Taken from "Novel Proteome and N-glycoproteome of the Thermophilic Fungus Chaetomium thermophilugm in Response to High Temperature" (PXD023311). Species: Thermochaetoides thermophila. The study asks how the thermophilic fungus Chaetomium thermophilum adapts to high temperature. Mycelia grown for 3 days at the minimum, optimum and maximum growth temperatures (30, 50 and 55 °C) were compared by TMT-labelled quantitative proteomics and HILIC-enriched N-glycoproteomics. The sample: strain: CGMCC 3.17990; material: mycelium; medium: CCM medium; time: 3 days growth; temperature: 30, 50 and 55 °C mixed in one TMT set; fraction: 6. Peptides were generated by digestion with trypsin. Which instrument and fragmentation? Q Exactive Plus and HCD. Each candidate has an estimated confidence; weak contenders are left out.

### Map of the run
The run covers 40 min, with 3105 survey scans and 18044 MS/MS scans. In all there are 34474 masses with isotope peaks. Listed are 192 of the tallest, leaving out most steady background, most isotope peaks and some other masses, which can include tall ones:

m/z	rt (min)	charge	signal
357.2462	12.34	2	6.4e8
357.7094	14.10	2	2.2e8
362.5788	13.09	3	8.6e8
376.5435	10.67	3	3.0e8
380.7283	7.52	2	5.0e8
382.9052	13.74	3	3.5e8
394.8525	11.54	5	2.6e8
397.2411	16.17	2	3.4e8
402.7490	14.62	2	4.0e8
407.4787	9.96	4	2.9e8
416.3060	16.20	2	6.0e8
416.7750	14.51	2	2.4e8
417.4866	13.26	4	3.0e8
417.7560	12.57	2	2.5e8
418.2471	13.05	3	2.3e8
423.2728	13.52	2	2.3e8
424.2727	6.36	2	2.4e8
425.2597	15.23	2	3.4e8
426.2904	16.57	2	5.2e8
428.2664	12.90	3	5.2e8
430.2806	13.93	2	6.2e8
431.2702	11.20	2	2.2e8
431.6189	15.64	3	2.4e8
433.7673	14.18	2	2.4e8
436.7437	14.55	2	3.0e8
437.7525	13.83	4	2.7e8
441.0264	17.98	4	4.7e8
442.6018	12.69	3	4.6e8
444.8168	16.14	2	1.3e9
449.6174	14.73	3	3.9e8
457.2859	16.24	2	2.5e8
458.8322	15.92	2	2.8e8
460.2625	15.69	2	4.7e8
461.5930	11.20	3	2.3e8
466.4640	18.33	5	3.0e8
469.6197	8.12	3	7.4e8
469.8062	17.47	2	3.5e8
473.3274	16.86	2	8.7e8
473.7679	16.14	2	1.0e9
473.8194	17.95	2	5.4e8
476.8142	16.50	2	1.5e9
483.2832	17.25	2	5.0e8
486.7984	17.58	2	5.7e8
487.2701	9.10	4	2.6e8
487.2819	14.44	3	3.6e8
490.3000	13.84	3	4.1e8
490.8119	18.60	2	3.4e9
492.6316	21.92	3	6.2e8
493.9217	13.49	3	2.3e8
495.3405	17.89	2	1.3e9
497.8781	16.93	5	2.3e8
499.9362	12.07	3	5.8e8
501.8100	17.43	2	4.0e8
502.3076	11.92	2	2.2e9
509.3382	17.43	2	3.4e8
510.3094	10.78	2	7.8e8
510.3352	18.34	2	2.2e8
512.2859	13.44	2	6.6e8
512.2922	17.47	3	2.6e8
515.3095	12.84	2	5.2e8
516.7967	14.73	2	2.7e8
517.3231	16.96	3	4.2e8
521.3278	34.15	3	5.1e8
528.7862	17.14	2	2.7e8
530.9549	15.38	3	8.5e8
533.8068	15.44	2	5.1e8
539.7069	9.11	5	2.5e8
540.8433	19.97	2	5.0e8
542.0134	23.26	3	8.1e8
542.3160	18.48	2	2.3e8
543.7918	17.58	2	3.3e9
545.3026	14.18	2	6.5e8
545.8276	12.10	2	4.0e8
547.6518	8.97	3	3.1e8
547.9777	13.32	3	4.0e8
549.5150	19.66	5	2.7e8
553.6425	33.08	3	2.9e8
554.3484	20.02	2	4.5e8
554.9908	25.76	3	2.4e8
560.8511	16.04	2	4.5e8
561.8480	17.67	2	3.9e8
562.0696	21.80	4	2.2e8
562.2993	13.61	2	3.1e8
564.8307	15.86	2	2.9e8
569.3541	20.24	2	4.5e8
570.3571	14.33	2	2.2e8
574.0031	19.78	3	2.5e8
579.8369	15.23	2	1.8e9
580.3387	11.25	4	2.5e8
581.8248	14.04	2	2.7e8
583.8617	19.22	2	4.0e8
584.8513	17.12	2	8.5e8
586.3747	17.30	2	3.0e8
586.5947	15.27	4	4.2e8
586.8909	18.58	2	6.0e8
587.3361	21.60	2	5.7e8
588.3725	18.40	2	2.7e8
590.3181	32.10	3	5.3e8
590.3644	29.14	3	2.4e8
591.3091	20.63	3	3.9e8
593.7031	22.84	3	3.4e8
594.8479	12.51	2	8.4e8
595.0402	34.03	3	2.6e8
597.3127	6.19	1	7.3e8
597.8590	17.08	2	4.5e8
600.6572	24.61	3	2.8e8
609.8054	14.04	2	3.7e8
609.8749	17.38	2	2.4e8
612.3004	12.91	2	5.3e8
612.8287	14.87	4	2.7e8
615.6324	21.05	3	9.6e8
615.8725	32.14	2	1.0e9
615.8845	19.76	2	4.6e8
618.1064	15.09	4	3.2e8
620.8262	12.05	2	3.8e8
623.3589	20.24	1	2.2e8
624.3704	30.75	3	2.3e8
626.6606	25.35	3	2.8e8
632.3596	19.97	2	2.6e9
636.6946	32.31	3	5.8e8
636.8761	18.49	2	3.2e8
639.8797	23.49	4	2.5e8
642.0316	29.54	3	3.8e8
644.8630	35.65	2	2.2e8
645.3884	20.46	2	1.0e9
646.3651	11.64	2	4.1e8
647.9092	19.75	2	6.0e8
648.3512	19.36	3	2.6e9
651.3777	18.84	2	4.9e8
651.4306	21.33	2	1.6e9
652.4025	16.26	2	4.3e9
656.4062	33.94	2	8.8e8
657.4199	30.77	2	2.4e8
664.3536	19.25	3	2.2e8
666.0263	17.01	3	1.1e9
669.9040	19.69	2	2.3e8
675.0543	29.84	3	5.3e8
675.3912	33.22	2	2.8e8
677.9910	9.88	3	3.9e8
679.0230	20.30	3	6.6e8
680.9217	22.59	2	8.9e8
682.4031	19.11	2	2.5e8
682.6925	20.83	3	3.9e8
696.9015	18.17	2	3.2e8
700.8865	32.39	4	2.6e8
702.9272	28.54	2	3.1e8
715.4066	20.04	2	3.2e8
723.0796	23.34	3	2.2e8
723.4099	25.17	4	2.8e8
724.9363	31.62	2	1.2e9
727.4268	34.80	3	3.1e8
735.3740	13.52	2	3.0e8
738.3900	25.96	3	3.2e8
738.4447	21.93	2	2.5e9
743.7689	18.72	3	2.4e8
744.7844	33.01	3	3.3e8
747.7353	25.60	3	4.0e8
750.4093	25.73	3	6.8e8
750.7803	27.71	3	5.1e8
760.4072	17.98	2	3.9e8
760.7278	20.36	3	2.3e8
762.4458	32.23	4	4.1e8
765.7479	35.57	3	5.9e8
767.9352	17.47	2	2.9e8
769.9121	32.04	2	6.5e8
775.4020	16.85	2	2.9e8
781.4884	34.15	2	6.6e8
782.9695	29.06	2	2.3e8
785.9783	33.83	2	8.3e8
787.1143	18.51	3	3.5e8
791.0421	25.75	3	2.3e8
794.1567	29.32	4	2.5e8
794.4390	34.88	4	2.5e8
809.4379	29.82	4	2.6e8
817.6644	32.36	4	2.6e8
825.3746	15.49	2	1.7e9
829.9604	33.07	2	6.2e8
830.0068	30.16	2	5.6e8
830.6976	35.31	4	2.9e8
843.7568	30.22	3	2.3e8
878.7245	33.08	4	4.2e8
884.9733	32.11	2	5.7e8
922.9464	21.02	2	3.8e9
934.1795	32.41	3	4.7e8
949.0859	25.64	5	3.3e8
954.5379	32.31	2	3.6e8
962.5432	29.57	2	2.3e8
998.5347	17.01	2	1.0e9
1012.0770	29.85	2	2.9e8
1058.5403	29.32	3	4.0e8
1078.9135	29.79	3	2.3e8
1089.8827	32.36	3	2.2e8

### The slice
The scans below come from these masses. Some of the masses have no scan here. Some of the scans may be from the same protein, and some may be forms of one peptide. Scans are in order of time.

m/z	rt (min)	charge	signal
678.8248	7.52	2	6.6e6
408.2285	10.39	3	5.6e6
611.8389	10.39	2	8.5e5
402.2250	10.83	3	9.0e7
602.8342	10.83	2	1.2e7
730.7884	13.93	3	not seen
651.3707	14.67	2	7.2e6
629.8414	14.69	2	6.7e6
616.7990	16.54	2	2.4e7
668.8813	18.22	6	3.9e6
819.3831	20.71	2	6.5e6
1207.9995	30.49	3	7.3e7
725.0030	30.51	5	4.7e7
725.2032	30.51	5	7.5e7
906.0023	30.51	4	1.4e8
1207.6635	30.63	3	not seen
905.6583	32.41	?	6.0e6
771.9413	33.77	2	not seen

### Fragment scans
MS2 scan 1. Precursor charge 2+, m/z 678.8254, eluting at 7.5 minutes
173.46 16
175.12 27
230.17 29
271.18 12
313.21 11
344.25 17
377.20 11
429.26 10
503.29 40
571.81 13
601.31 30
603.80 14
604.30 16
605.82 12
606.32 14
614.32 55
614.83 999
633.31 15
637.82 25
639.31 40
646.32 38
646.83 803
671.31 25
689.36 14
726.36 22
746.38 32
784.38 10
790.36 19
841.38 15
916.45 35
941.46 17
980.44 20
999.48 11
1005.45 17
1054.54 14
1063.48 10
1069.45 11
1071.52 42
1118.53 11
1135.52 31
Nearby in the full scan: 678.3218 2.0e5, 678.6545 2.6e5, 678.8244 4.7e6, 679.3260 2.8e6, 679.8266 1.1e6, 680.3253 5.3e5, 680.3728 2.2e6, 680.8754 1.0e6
Peak assignments: 175.12: y1 +R, 503.29: y4 +SQI, 689.36: y6 +GE, 980.44: y9 +GSM[Oxidation], 377.20: b1 +[TMT6plex]-M[Oxidation], 1069.45: b8, 271.18: y2-NH3, 614.32: y5-H2O, 916.45: y9-CH4SO, 790.36: b6-CH4SO, 1005.45: b8-CH4SO, 1118.53: b9-CH4SO, 646.83: p-CH4SO 2+, 230.17: whole tag
First choice: [TMT6plex]-M[Oxidation]GSM[Oxidation]GESQIR (prob. 90%)
Source protein: Deacetylase-like protein (CTHT_0019820, G0S364, Chaetomium thermophilum)

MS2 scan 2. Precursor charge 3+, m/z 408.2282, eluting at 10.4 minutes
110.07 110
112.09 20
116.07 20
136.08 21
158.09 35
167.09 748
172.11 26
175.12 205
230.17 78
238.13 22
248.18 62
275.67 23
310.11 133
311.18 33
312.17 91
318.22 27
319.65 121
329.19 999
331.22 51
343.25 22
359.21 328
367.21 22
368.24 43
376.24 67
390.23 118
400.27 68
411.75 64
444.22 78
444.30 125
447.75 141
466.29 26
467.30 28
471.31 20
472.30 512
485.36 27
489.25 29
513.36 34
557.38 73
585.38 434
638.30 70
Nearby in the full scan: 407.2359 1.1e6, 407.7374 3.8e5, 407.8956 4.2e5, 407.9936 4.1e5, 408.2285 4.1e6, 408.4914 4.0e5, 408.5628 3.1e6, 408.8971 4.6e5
Peak assignments: 175.12: y1 +R, 329.19: y3 +PG, 444.22: y4 +D, 638.30: y5 +H[Carbamidomethyl], 319.65: y5 2+, 359.21: b1 +[TMT6plex]-E, 472.30: b2 +I, 585.38: b3 +I, 390.23: b4 2+ +H[Carbamidomethyl], 447.75: b5 2+ +D, 158.09: y1-NH3, 311.18: y3-H2O, 312.17: y3-NH3, 331.22: a1, 444.30: a2, 557.38: a3, 310.11: H[Carbamidomethyl]D internal, 110.07: imm H, 112.09: imm R-NH3, 230.17: whole tag
First choice: [TMT6plex]-EIIH[Carbamidomethyl]DPGR (prob. 90%)
Source protein: 60S ribosomal protein L2-like protein (CTHT_0023090, G0S4P8, Chaetomium thermophilum)

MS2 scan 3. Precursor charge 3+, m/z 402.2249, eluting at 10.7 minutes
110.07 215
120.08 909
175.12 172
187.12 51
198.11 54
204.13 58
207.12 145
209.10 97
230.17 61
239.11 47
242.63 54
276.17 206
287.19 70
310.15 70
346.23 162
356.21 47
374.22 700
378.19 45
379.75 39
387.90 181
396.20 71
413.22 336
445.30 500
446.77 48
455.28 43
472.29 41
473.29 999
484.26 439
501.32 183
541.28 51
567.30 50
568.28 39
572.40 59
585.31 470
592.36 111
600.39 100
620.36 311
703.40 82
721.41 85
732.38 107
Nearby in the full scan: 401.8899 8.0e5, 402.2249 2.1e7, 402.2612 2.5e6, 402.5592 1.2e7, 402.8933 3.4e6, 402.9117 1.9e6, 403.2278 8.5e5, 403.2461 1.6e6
Peak assignments: 175.12: y1 +R, 276.17: y2 +T, 413.22: y3 +H, 207.12: y3 2+, 484.26: y4 +A, 242.63: y4 2+, 585.31: y5 +T, 732.38: y6 +F, 287.19: b1 +[TMT6plex]-G, 374.22: b2 +S, 473.29: b3 +V, 620.36: b4 +F, 721.41: b5 +T, 396.20: y3-NH3, 198.11: y3-H2O 2+, 567.30: y5-H2O, 568.28: y5-NH3, 356.21: b2-H2O, 455.28: b3-H2O, 703.40: b5-H2O, 346.23: a2, 445.30: a3, 592.36: a4, 209.10: AH internal, 239.11: HT internal, 310.15: TAH internal, 110.07: imm H, 120.08: imm F, 230.17: whole tag
First choice: [TMT6plex]-GSVFTAHTR (prob. 99%)
Source protein: 60S ribosomal protein L2-like protein (CTHT_0023090, G0S4P8, Chaetomium thermophilum)

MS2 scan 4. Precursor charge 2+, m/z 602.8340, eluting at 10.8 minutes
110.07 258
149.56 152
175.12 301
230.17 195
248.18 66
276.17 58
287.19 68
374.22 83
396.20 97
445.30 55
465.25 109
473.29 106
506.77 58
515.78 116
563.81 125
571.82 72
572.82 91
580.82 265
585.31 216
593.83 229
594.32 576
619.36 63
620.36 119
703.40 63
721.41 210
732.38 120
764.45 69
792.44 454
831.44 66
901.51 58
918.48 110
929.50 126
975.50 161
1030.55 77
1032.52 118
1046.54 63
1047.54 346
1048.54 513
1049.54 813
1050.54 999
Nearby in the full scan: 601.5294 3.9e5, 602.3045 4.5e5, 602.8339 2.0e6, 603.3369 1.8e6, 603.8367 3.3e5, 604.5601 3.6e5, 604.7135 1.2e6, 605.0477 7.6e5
The same neutral mass as scan 3, in a different charge state and at about the same time. Shared peaks include that scan's b2, b3, b4, b5, y1, y2, y5 and y6.
Peak assignments: 175.12: y1 +R, 276.17: y2 +T, 585.31: y5 +TAH, 732.38: y6 +F, 831.44: y7 +V, 918.48: y8 +S, 287.19: b1 +[TMT6plex]-G, 374.22: b2 +S, 473.29: b3 +V, 620.36: b4 +F, 721.41: b5 +T, 792.44: b6 +A, 929.50: b7 +H, 465.25: b7 2+, 1030.55: b8 +T, 515.78: b8 2+, 396.20: y3-NH3, 703.40: b5-H2O, 506.77: b8-H2O 2+, 445.30: a3, 764.45: a6, 901.51: a7, 593.83: p-H2O 2+, 594.32: p-NH3 2+, 110.07: imm H, 230.17: whole tag
First choice: [TMT6plex]-GSVFTAHTR (prob. 99%)
Source protein: 60S ribosomal protein L2-like protein (CTHT_0023090, G0S4P8, Chaetomium thermophilum)

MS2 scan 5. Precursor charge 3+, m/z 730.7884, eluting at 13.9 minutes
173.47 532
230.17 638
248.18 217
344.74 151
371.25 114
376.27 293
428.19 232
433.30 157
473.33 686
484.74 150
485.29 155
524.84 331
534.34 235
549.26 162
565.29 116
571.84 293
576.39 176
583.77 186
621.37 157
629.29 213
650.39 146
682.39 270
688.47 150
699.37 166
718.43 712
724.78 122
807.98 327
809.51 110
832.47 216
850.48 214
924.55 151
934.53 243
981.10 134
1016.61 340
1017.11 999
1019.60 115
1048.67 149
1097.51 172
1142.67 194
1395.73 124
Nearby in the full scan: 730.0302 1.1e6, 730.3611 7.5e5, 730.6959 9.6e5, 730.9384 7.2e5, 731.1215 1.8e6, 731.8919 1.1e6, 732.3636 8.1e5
Peak assignments: 376.27: y1 +K[TMT6plex], 576.39: y3 +VT, 1048.67: y5 +K[TMT6plex]D, 524.84: y5 2+, 809.51: y8 2+ +K[TMT6plex]PD, 924.55: y10 2+ +TE, 1142.67: b6, 571.84: b6 2+, 807.98: b8 2+ +K[TMT6plex]D, 724.78: p-H2O 3+, 230.17: whole tag
First choice: [TMT6plex]-LTEK[TMT6plex]PDK[TMT6plex]DVTK[TMT6plex] (prob. 99%)
Source protein: BAR domain-containing protein (CTHT_0069000, G0SH76, Chaetomium thermophilum)
Probably co-isolated: [TMT6plex]-HM[Oxidation]DPELEC[Carbamidomethyl]VNPSTGK[TMT6plex], charge 3, m/z 730.03; its peaks: 433.30: y2, 534.34: y3, 621.37: y4, 629.29: b3, 718.43: y5, 832.47: y6, 1097.51: b7

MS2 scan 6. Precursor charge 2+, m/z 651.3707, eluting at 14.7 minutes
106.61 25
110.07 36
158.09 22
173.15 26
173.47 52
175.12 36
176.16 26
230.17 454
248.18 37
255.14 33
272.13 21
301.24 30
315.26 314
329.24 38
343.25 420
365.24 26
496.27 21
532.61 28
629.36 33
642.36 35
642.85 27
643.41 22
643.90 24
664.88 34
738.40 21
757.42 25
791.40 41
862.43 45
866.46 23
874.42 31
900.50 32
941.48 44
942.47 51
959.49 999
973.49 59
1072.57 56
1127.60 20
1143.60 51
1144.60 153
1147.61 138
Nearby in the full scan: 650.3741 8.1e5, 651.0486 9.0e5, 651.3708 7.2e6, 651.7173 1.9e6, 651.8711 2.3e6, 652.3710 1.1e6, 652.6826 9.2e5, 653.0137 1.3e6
Peak assignments: 175.12: y1 +R, 791.40: y9, 862.43: y10 +A, 959.49: y11 +P, 343.25: b1 +[TMT6plex]-I, 900.50: b8, 158.09: y1-NH3, 272.13: y3-NH3, 941.48: y11-H2O, 942.47: y11-NH3, 315.26: a1, 642.36: p-H2O 2+, 642.85: p-NH3 2+, 230.17: whole tag
First choice: [TMT6plex]-IPAGSTSGLGGR (prob. 90%)
Source protein: Uncharacterized protein (CTHT_0046680, G0S9Q0, Chaetomium thermophilum)

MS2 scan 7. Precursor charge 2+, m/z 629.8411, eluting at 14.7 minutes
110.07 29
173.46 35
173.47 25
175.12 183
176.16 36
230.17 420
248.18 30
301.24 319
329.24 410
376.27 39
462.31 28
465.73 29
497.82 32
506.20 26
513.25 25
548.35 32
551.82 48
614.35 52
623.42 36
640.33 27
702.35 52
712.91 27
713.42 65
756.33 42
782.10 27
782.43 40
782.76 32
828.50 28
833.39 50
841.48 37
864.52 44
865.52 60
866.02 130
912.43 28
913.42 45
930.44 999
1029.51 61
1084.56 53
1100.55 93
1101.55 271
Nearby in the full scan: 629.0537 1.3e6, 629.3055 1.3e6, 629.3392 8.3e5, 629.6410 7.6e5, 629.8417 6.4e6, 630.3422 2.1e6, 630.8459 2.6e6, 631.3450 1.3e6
Peak assignments: 175.12: y1 +R, 702.35: y7, 833.39: y8 +M, 930.44: y9 +P, 465.73: y9 2+, 329.24: b1 +[TMT6plex]-V, 614.35: b4 +PMG, 713.42: b5 +V, 841.48: b6 +Q, 1084.56: b9 +AGD, 912.43: y9-H2O, 913.42: y9-NH3, 301.24: a1, 513.25: PMGVQ internal, 230.17: whole tag
First choice: [TMT6plex]-VPMGVQAGDR (prob. 99%)
Source protein: Putative mitochondrial 10 kDa heat shock protein (CTHT_0031390, G0S4L1, Chaetomium thermophilum)

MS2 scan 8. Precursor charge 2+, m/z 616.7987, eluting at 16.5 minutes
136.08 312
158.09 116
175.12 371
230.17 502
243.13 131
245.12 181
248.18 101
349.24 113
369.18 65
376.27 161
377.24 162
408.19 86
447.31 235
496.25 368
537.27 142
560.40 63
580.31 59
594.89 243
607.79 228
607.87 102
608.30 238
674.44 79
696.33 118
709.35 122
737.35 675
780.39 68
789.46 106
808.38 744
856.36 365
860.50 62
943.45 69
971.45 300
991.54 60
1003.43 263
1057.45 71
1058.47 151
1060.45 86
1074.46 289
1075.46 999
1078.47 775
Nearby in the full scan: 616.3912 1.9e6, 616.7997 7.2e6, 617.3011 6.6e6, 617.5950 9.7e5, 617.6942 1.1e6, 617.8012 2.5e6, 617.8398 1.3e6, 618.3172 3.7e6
Peak assignments: 175.12: y1 +R, 496.25: y4 +AYS, 696.33: y6 +AE, 856.36: y7 +C[Carbamidomethyl], 377.24: b1 +[TMT6plex]-F, 537.27: b2 +C[Carbamidomethyl], 608.30: b3 +A, 737.35: b4 +E, 808.38: b5 +A, 971.45: b6 +Y, 158.09: y1-NH3, 245.12: y2-NH3, 408.19: y3-NH3, 349.24: a1, 580.31: a3, 709.35: a4, 780.39: a5, 943.45: a6, 607.79: p-H2O 2+, 136.08: imm Y, 230.17: whole tag
First choice: [TMT6plex]-FC[Carbamidomethyl]AEAYSR (prob. 99%)
Source protein: BAR domain-containing protein (CTHT_0069000, G0SH76, Chaetomium thermophilum)

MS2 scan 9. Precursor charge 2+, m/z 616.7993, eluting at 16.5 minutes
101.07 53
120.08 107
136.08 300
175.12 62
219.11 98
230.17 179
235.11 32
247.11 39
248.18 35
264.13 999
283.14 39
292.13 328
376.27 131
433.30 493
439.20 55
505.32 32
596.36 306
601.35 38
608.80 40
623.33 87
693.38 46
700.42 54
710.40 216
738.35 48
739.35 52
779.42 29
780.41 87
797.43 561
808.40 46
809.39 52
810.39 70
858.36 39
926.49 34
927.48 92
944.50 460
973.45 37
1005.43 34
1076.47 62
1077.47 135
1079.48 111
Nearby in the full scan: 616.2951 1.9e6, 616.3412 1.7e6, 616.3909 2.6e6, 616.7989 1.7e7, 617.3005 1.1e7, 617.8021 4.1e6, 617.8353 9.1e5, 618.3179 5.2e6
Peak assignments: 175.12: y1 +R, 808.40: b5, 120.08: imm F, 136.08: imm Y, 230.17: whole tag
First choice: [TMT6plex]-FC[Carbamidomethyl]AEAYSR (prob. 90%)
Source protein: BAR domain-containing protein (CTHT_0069000, G0SH76, Chaetomium thermophilum)

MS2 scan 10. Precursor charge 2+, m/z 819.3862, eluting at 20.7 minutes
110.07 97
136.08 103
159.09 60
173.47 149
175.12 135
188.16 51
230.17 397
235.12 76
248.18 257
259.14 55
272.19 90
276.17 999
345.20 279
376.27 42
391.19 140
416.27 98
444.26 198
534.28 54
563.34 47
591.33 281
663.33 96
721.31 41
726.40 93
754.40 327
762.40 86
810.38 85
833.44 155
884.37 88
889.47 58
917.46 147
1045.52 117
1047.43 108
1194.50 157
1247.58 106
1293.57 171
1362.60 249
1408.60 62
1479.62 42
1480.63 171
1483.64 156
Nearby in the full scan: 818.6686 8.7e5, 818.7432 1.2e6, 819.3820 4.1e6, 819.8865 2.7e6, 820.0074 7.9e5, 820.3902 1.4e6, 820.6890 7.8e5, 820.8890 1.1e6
Peak assignments: 175.12: y1 +R, 276.17: y2 +T, 391.19: y3 +D, 721.31: y6 +QSD, 884.37: y7 +Y, 1047.43: y8 +Y, 1194.50: y9 +F, 1293.57: y10 +V, 345.20: b1 +[TMT6plex]-D, 444.26: b2 +V, 591.33: b3 +F, 754.40: b4 +Y, 917.46: b5 +Y, 1045.52: b6 +Q, 1247.58: b8 +SD, 1362.60: b9 +D, 259.14: y2-NH3, 416.27: a2, 563.34: a3, 726.40: a4, 889.47: a5, 810.38: p-H2O 2+, 136.08: imm Y, 230.17: whole tag
First choice: [TMT6plex]-DVFYYQSDDTR (prob. 99%)
Source protein: Tubulin gamma chain (CTHT_0046010, G0S9I5, Chaetomium thermophilum)

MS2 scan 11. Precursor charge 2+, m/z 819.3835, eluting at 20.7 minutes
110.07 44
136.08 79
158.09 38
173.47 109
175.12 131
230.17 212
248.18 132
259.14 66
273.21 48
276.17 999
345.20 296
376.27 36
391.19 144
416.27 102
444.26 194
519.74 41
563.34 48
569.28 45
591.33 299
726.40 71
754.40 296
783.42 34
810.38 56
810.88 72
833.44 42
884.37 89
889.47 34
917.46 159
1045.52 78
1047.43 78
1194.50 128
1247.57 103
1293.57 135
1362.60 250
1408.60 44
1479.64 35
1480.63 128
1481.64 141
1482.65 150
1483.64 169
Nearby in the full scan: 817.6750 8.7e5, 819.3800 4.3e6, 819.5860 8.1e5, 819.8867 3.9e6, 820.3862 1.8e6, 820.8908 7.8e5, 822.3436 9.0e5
The same precursor as scan 10 and at about the same time. The peaks in common include scan 10's b9, y1, y2, y3, y7, y8, y9 and y10.
Peak assignments: 175.12: y1 +R, 276.17: y2 +T, 391.19: y3 +D, 884.37: y7, 1047.43: y8 +Y, 1194.50: y9 +F, 1293.57: y10 +V, 345.20: b1 +[TMT6plex]-D, 444.26: b2 +V, 591.33: b3 +F, 754.40: b4 +Y, 917.46: b5 +Y, 1045.52: b6 +Q, 1247.57: b8 +SD, 1362.60: b9 +D, 158.09: y1-NH3, 259.14: y2-NH3, 416.27: a2, 563.34: a3, 726.40: a4, 889.47: a5, 810.38: p-H2O 2+, 810.88: p-NH3 2+, 136.08: imm Y, 230.17: whole tag
First choice: [TMT6plex]-DVFYYQSDDTR (prob. 99%)
Source protein: Tubulin gamma chain (CTHT_0046010, G0S9I5, Chaetomium thermophilum)

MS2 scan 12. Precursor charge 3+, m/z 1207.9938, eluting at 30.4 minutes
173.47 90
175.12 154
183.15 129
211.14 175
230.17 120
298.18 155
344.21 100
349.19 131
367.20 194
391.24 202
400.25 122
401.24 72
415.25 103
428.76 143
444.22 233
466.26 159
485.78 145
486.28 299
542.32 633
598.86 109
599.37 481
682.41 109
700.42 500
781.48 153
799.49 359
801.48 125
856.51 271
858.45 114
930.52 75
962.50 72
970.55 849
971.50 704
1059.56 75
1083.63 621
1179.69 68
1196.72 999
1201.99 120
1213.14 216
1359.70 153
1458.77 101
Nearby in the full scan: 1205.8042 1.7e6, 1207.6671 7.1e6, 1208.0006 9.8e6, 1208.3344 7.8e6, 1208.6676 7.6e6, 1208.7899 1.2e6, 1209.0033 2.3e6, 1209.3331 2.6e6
Peak assignments: 175.12: y1 +R, 444.22: y4 +PGD, 801.48: y5 +K[TMT6plex], 401.24: y5 2+, 930.52: y6 +E, 1059.56: y7 +E, 1359.70: y10 +SNV, 1458.77: y11 +V, 858.45: y14 2+ +GTV, 971.50: y16 2+ +PE, 1213.14: y21 2+, 344.21: b1 +[TMT6plex]-N, 415.25: b2 +A, 486.28: b3 +A, 599.37: b4 +L, 700.42: b5 +T, 799.49: b6 +V, 856.51: b7 +G, 970.55: b8 +N, 1083.63: b9 +I, 1196.72: b10 +L, 962.50: y16-H2O 2+, 682.41: b5-H2O, 781.48: b6-H2O, 1179.69: b10-NH3, 1201.99: p-NH3 3+, 183.15: LP-CO internal, 211.14: LP internal, 298.18: PLS internal, 230.17: whole tag
First choice: [TMT6plex]-NAALTVGNILPLSSVPEGTVVSNVEEK[TMT6plex]PGDR selected as M+1 (prob. 99%)
Source protein: 60S ribosomal protein L2-like protein (CTHT_0023090, G0S4P8, Chaetomium thermophilum)

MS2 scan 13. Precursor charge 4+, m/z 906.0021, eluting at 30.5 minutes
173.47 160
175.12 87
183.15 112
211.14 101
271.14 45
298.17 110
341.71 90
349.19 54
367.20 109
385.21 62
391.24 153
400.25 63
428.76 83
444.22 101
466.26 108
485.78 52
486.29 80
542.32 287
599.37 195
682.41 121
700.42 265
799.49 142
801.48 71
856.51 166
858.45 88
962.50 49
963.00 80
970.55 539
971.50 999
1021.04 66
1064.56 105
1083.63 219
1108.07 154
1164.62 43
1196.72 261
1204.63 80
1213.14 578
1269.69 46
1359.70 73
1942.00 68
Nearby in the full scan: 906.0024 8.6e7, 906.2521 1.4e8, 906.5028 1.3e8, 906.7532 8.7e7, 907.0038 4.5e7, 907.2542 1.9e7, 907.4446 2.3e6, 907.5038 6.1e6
Peak assignments: 175.12: y1 +R, 444.22: y4 +PGD, 801.48: y5 +K[TMT6plex], 1359.70: y10, 858.45: y14 2+, 1942.00: y16 +PE, 971.50: y16 2+, 1021.04: y17 2+ +V, 1064.56: y18 2+ +S, 1108.07: y19 2+ +S, 1164.62: y20 2+ +L, 1213.14: y21 2+ +P, 1269.69: y22 2+ +L, 486.29: b3 +[TMT6plex]-NAA, 599.37: b4 +L, 700.42: b5 +T, 799.49: b6 +V, 856.51: b7 +G, 970.55: b8 +N, 1083.63: b9 +I, 1196.72: b10 +L, 962.50: y16-H2O 2+, 963.00: y16-NH3 2+, 1204.63: y21-NH3 2+, 682.41: b5-H2O, 183.15: LP-CO internal, 211.14: LP internal, 271.14: VGN internal, 298.17: PLS internal, 385.21: PLSS internal
First choice: [TMT6plex]-NAALTVGNILPLSSVPEGTVVSNVEEK[TMT6plex]PGDR (prob. 99%)
Source protein: 60S ribosomal protein L2-like protein (CTHT_0023090, G0S4P8, Chaetomium thermophilum)

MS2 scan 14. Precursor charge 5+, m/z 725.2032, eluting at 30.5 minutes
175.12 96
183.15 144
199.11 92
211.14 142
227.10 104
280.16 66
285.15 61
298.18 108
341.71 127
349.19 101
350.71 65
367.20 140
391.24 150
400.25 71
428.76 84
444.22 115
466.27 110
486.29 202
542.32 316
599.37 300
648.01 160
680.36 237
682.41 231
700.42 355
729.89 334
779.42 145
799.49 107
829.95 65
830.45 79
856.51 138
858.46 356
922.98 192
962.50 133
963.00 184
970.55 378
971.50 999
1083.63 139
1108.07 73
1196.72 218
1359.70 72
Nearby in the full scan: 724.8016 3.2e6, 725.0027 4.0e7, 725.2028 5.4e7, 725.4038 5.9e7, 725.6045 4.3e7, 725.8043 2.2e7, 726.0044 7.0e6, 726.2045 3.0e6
Peak assignments: 175.12: y1 +R, 444.22: y4 +PGD, 1359.70: y10, 680.36: y10 2+, 729.89: y11 2+ +V, 779.42: y12 2+ +V, 829.95: y13 2+ +T, 858.46: y14 2+ +G, 922.98: y15 2+ +E, 971.50: y16 2+ +P, 648.01: y16 3+, 1108.07: y19 2+ +SSV, 486.29: b3 +[TMT6plex]-NAA, 599.37: b4 +L, 700.42: b5 +T, 799.49: b6 +V, 856.51: b7 +G, 970.55: b8 +N, 1083.63: b9 +I, 1196.72: b10 +L, 962.50: y16-H2O 2+, 963.00: y16-NH3 2+, 682.41: b5-H2O, 183.15: LP-CO internal, 199.11: PE-CO internal, 211.14: LP internal, 227.10: PE internal, 280.16: PLS-H2O internal, 285.15: GNI internal, 298.18: PLS internal, 830.45: y13 2+ iso1
First choice: [TMT6plex]-NAALTVGNILPLSSVPEGTVVSNVEEK[TMT6plex]PGDR selected as M+1 (prob. 99%)
Source protein: 60S ribosomal protein L2-like protein (CTHT_0023090, G0S4P8, Chaetomium thermophilum)

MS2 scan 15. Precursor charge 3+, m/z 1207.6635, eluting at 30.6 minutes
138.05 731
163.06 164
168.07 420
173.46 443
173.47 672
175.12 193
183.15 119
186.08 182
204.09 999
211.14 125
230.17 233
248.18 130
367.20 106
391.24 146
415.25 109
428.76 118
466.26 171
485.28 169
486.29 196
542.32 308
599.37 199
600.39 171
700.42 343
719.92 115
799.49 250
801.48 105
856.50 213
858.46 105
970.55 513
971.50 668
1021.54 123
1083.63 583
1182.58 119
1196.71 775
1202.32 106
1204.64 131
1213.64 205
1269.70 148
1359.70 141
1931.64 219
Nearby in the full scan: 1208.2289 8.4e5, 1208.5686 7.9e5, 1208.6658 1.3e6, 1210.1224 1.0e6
The same neutral mass as scan 13, at another charge and at about the same time. Shared peaks include scan 13's b9, b10, y1, y5, y10, y14 2+, y16 2+ and y22 2+.
Peak assignments: 175.12: y1 +R, 801.48: y5, 1359.70: y10, 858.46: y14 2+, 971.50: y16 2+ +PE, 1269.70: y22 2+, 415.25: b2 +[TMT6plex]-NA, 486.29: b3 +A, 599.37: b4 +L, 700.42: b5 +T, 799.49: b6 +V, 856.50: b7 +G, 970.55: b8 +N, 1083.63: b9 +I, 1196.71: b10 +L, 1204.64: y21-NH3 2+, 183.15: LP-CO internal, 211.14: LP internal, 230.17: whole tag
First choice: [TMT6plex]-NAALTVGNILPLSSVPEGTVVSNVEEK[TMT6plex]PGDR (prob. 90%)
Source protein: 60S ribosomal protein L2-like protein (CTHT_0023090, G0S4P8, Chaetomium thermophilum)

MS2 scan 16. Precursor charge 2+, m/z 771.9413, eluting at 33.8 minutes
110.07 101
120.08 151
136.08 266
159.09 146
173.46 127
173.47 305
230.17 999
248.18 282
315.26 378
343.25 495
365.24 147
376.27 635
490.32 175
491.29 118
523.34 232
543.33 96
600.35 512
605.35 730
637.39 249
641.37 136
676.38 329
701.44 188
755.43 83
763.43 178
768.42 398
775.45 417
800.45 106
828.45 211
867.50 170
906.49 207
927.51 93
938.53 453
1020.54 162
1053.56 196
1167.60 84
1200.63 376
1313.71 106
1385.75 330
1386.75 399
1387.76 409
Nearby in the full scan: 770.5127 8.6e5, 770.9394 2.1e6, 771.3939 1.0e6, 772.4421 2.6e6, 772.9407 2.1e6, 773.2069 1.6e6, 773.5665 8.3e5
Peak assignments: -
First choice: not identified

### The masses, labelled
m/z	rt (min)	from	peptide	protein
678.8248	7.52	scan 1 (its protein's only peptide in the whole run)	[TMT6plex]-M[Oxidation]GSM[Oxidation]GESQIR	Deacetylase-like protein (G0S364) (rests on one peptide)
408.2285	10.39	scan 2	[TMT6plex]-EIIH[Carbamidomethyl]DPGR	60S ribosomal protein L2-like protein (G0S4P8)
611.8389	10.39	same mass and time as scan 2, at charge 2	[TMT6plex]-EIIH[Carbamidomethyl]DPGR	60S ribosomal protein L2-like protein (G0S4P8)
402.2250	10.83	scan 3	[TMT6plex]-GSVFTAHTR	60S ribosomal protein L2-like protein (G0S4P8)
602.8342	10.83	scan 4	[TMT6plex]-GSVFTAHTR	60S ribosomal protein L2-like protein (G0S4P8)
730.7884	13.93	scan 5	[TMT6plex]-LTEK[TMT6plex]PDK[TMT6plex]DVTK[TMT6plex]	BAR domain-containing protein (G0SH76)
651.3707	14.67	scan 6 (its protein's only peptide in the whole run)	[TMT6plex]-IPAGSTSGLGGR	Uncharacterized protein (G0S9Q0) (rests on one peptide)
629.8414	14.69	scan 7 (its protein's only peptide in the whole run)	[TMT6plex]-VPMGVQAGDR	Putative mitochondrial 10 kDa heat shock protein (G0S4L1) (rests on one peptide)
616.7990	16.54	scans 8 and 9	[TMT6plex]-FC[Carbamidomethyl]AEAYSR	BAR domain-containing protein (G0SH76)
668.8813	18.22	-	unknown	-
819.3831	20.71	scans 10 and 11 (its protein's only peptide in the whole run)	[TMT6plex]-DVFYYQSDDTR	Tubulin gamma chain (G0S9I5) (rests on one peptide)
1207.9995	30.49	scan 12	[TMT6plex]-NAALTVGNILPLSSVPEGTVVSNVEEK[TMT6plex]PGDR selected as M+1	60S ribosomal protein L2-like protein (G0S4P8)
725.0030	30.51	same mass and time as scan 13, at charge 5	[TMT6plex]-NAALTVGNILPLSSVPEGTVVSNVEEK[TMT6plex]PGDR	60S ribosomal protein L2-like protein (G0S4P8)
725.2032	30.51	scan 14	[TMT6plex]-NAALTVGNILPLSSVPEGTVVSNVEEK[TMT6plex]PGDR selected as M+1	60S ribosomal protein L2-like protein (G0S4P8)
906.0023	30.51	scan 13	[TMT6plex]-NAALTVGNILPLSSVPEGTVVSNVEEK[TMT6plex]PGDR	60S ribosomal protein L2-like protein (G0S4P8)
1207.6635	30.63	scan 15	[TMT6plex]-NAALTVGNILPLSSVPEGTVVSNVEEK[TMT6plex]PGDR	60S ribosomal protein L2-like protein (G0S4P8)
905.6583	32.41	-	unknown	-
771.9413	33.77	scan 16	unknown	-

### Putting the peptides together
- Scans 2, 3, 4, 12, 13, 14 and 15: 3 peptides of 60S ribosomal protein L2-like protein (CTHT_0023090, G0S4P8, Chaetomium thermophilum). These scans cover residues 13-21, 47-54 and 93-123 of its 254 residues.
- Scans 5, 8 and 9: 2 peptides of BAR domain-containing protein (CTHT_0069000, G0SH76, Chaetomium thermophilum). These scans cover residues 152-162 and 213-220 of its 261 residues.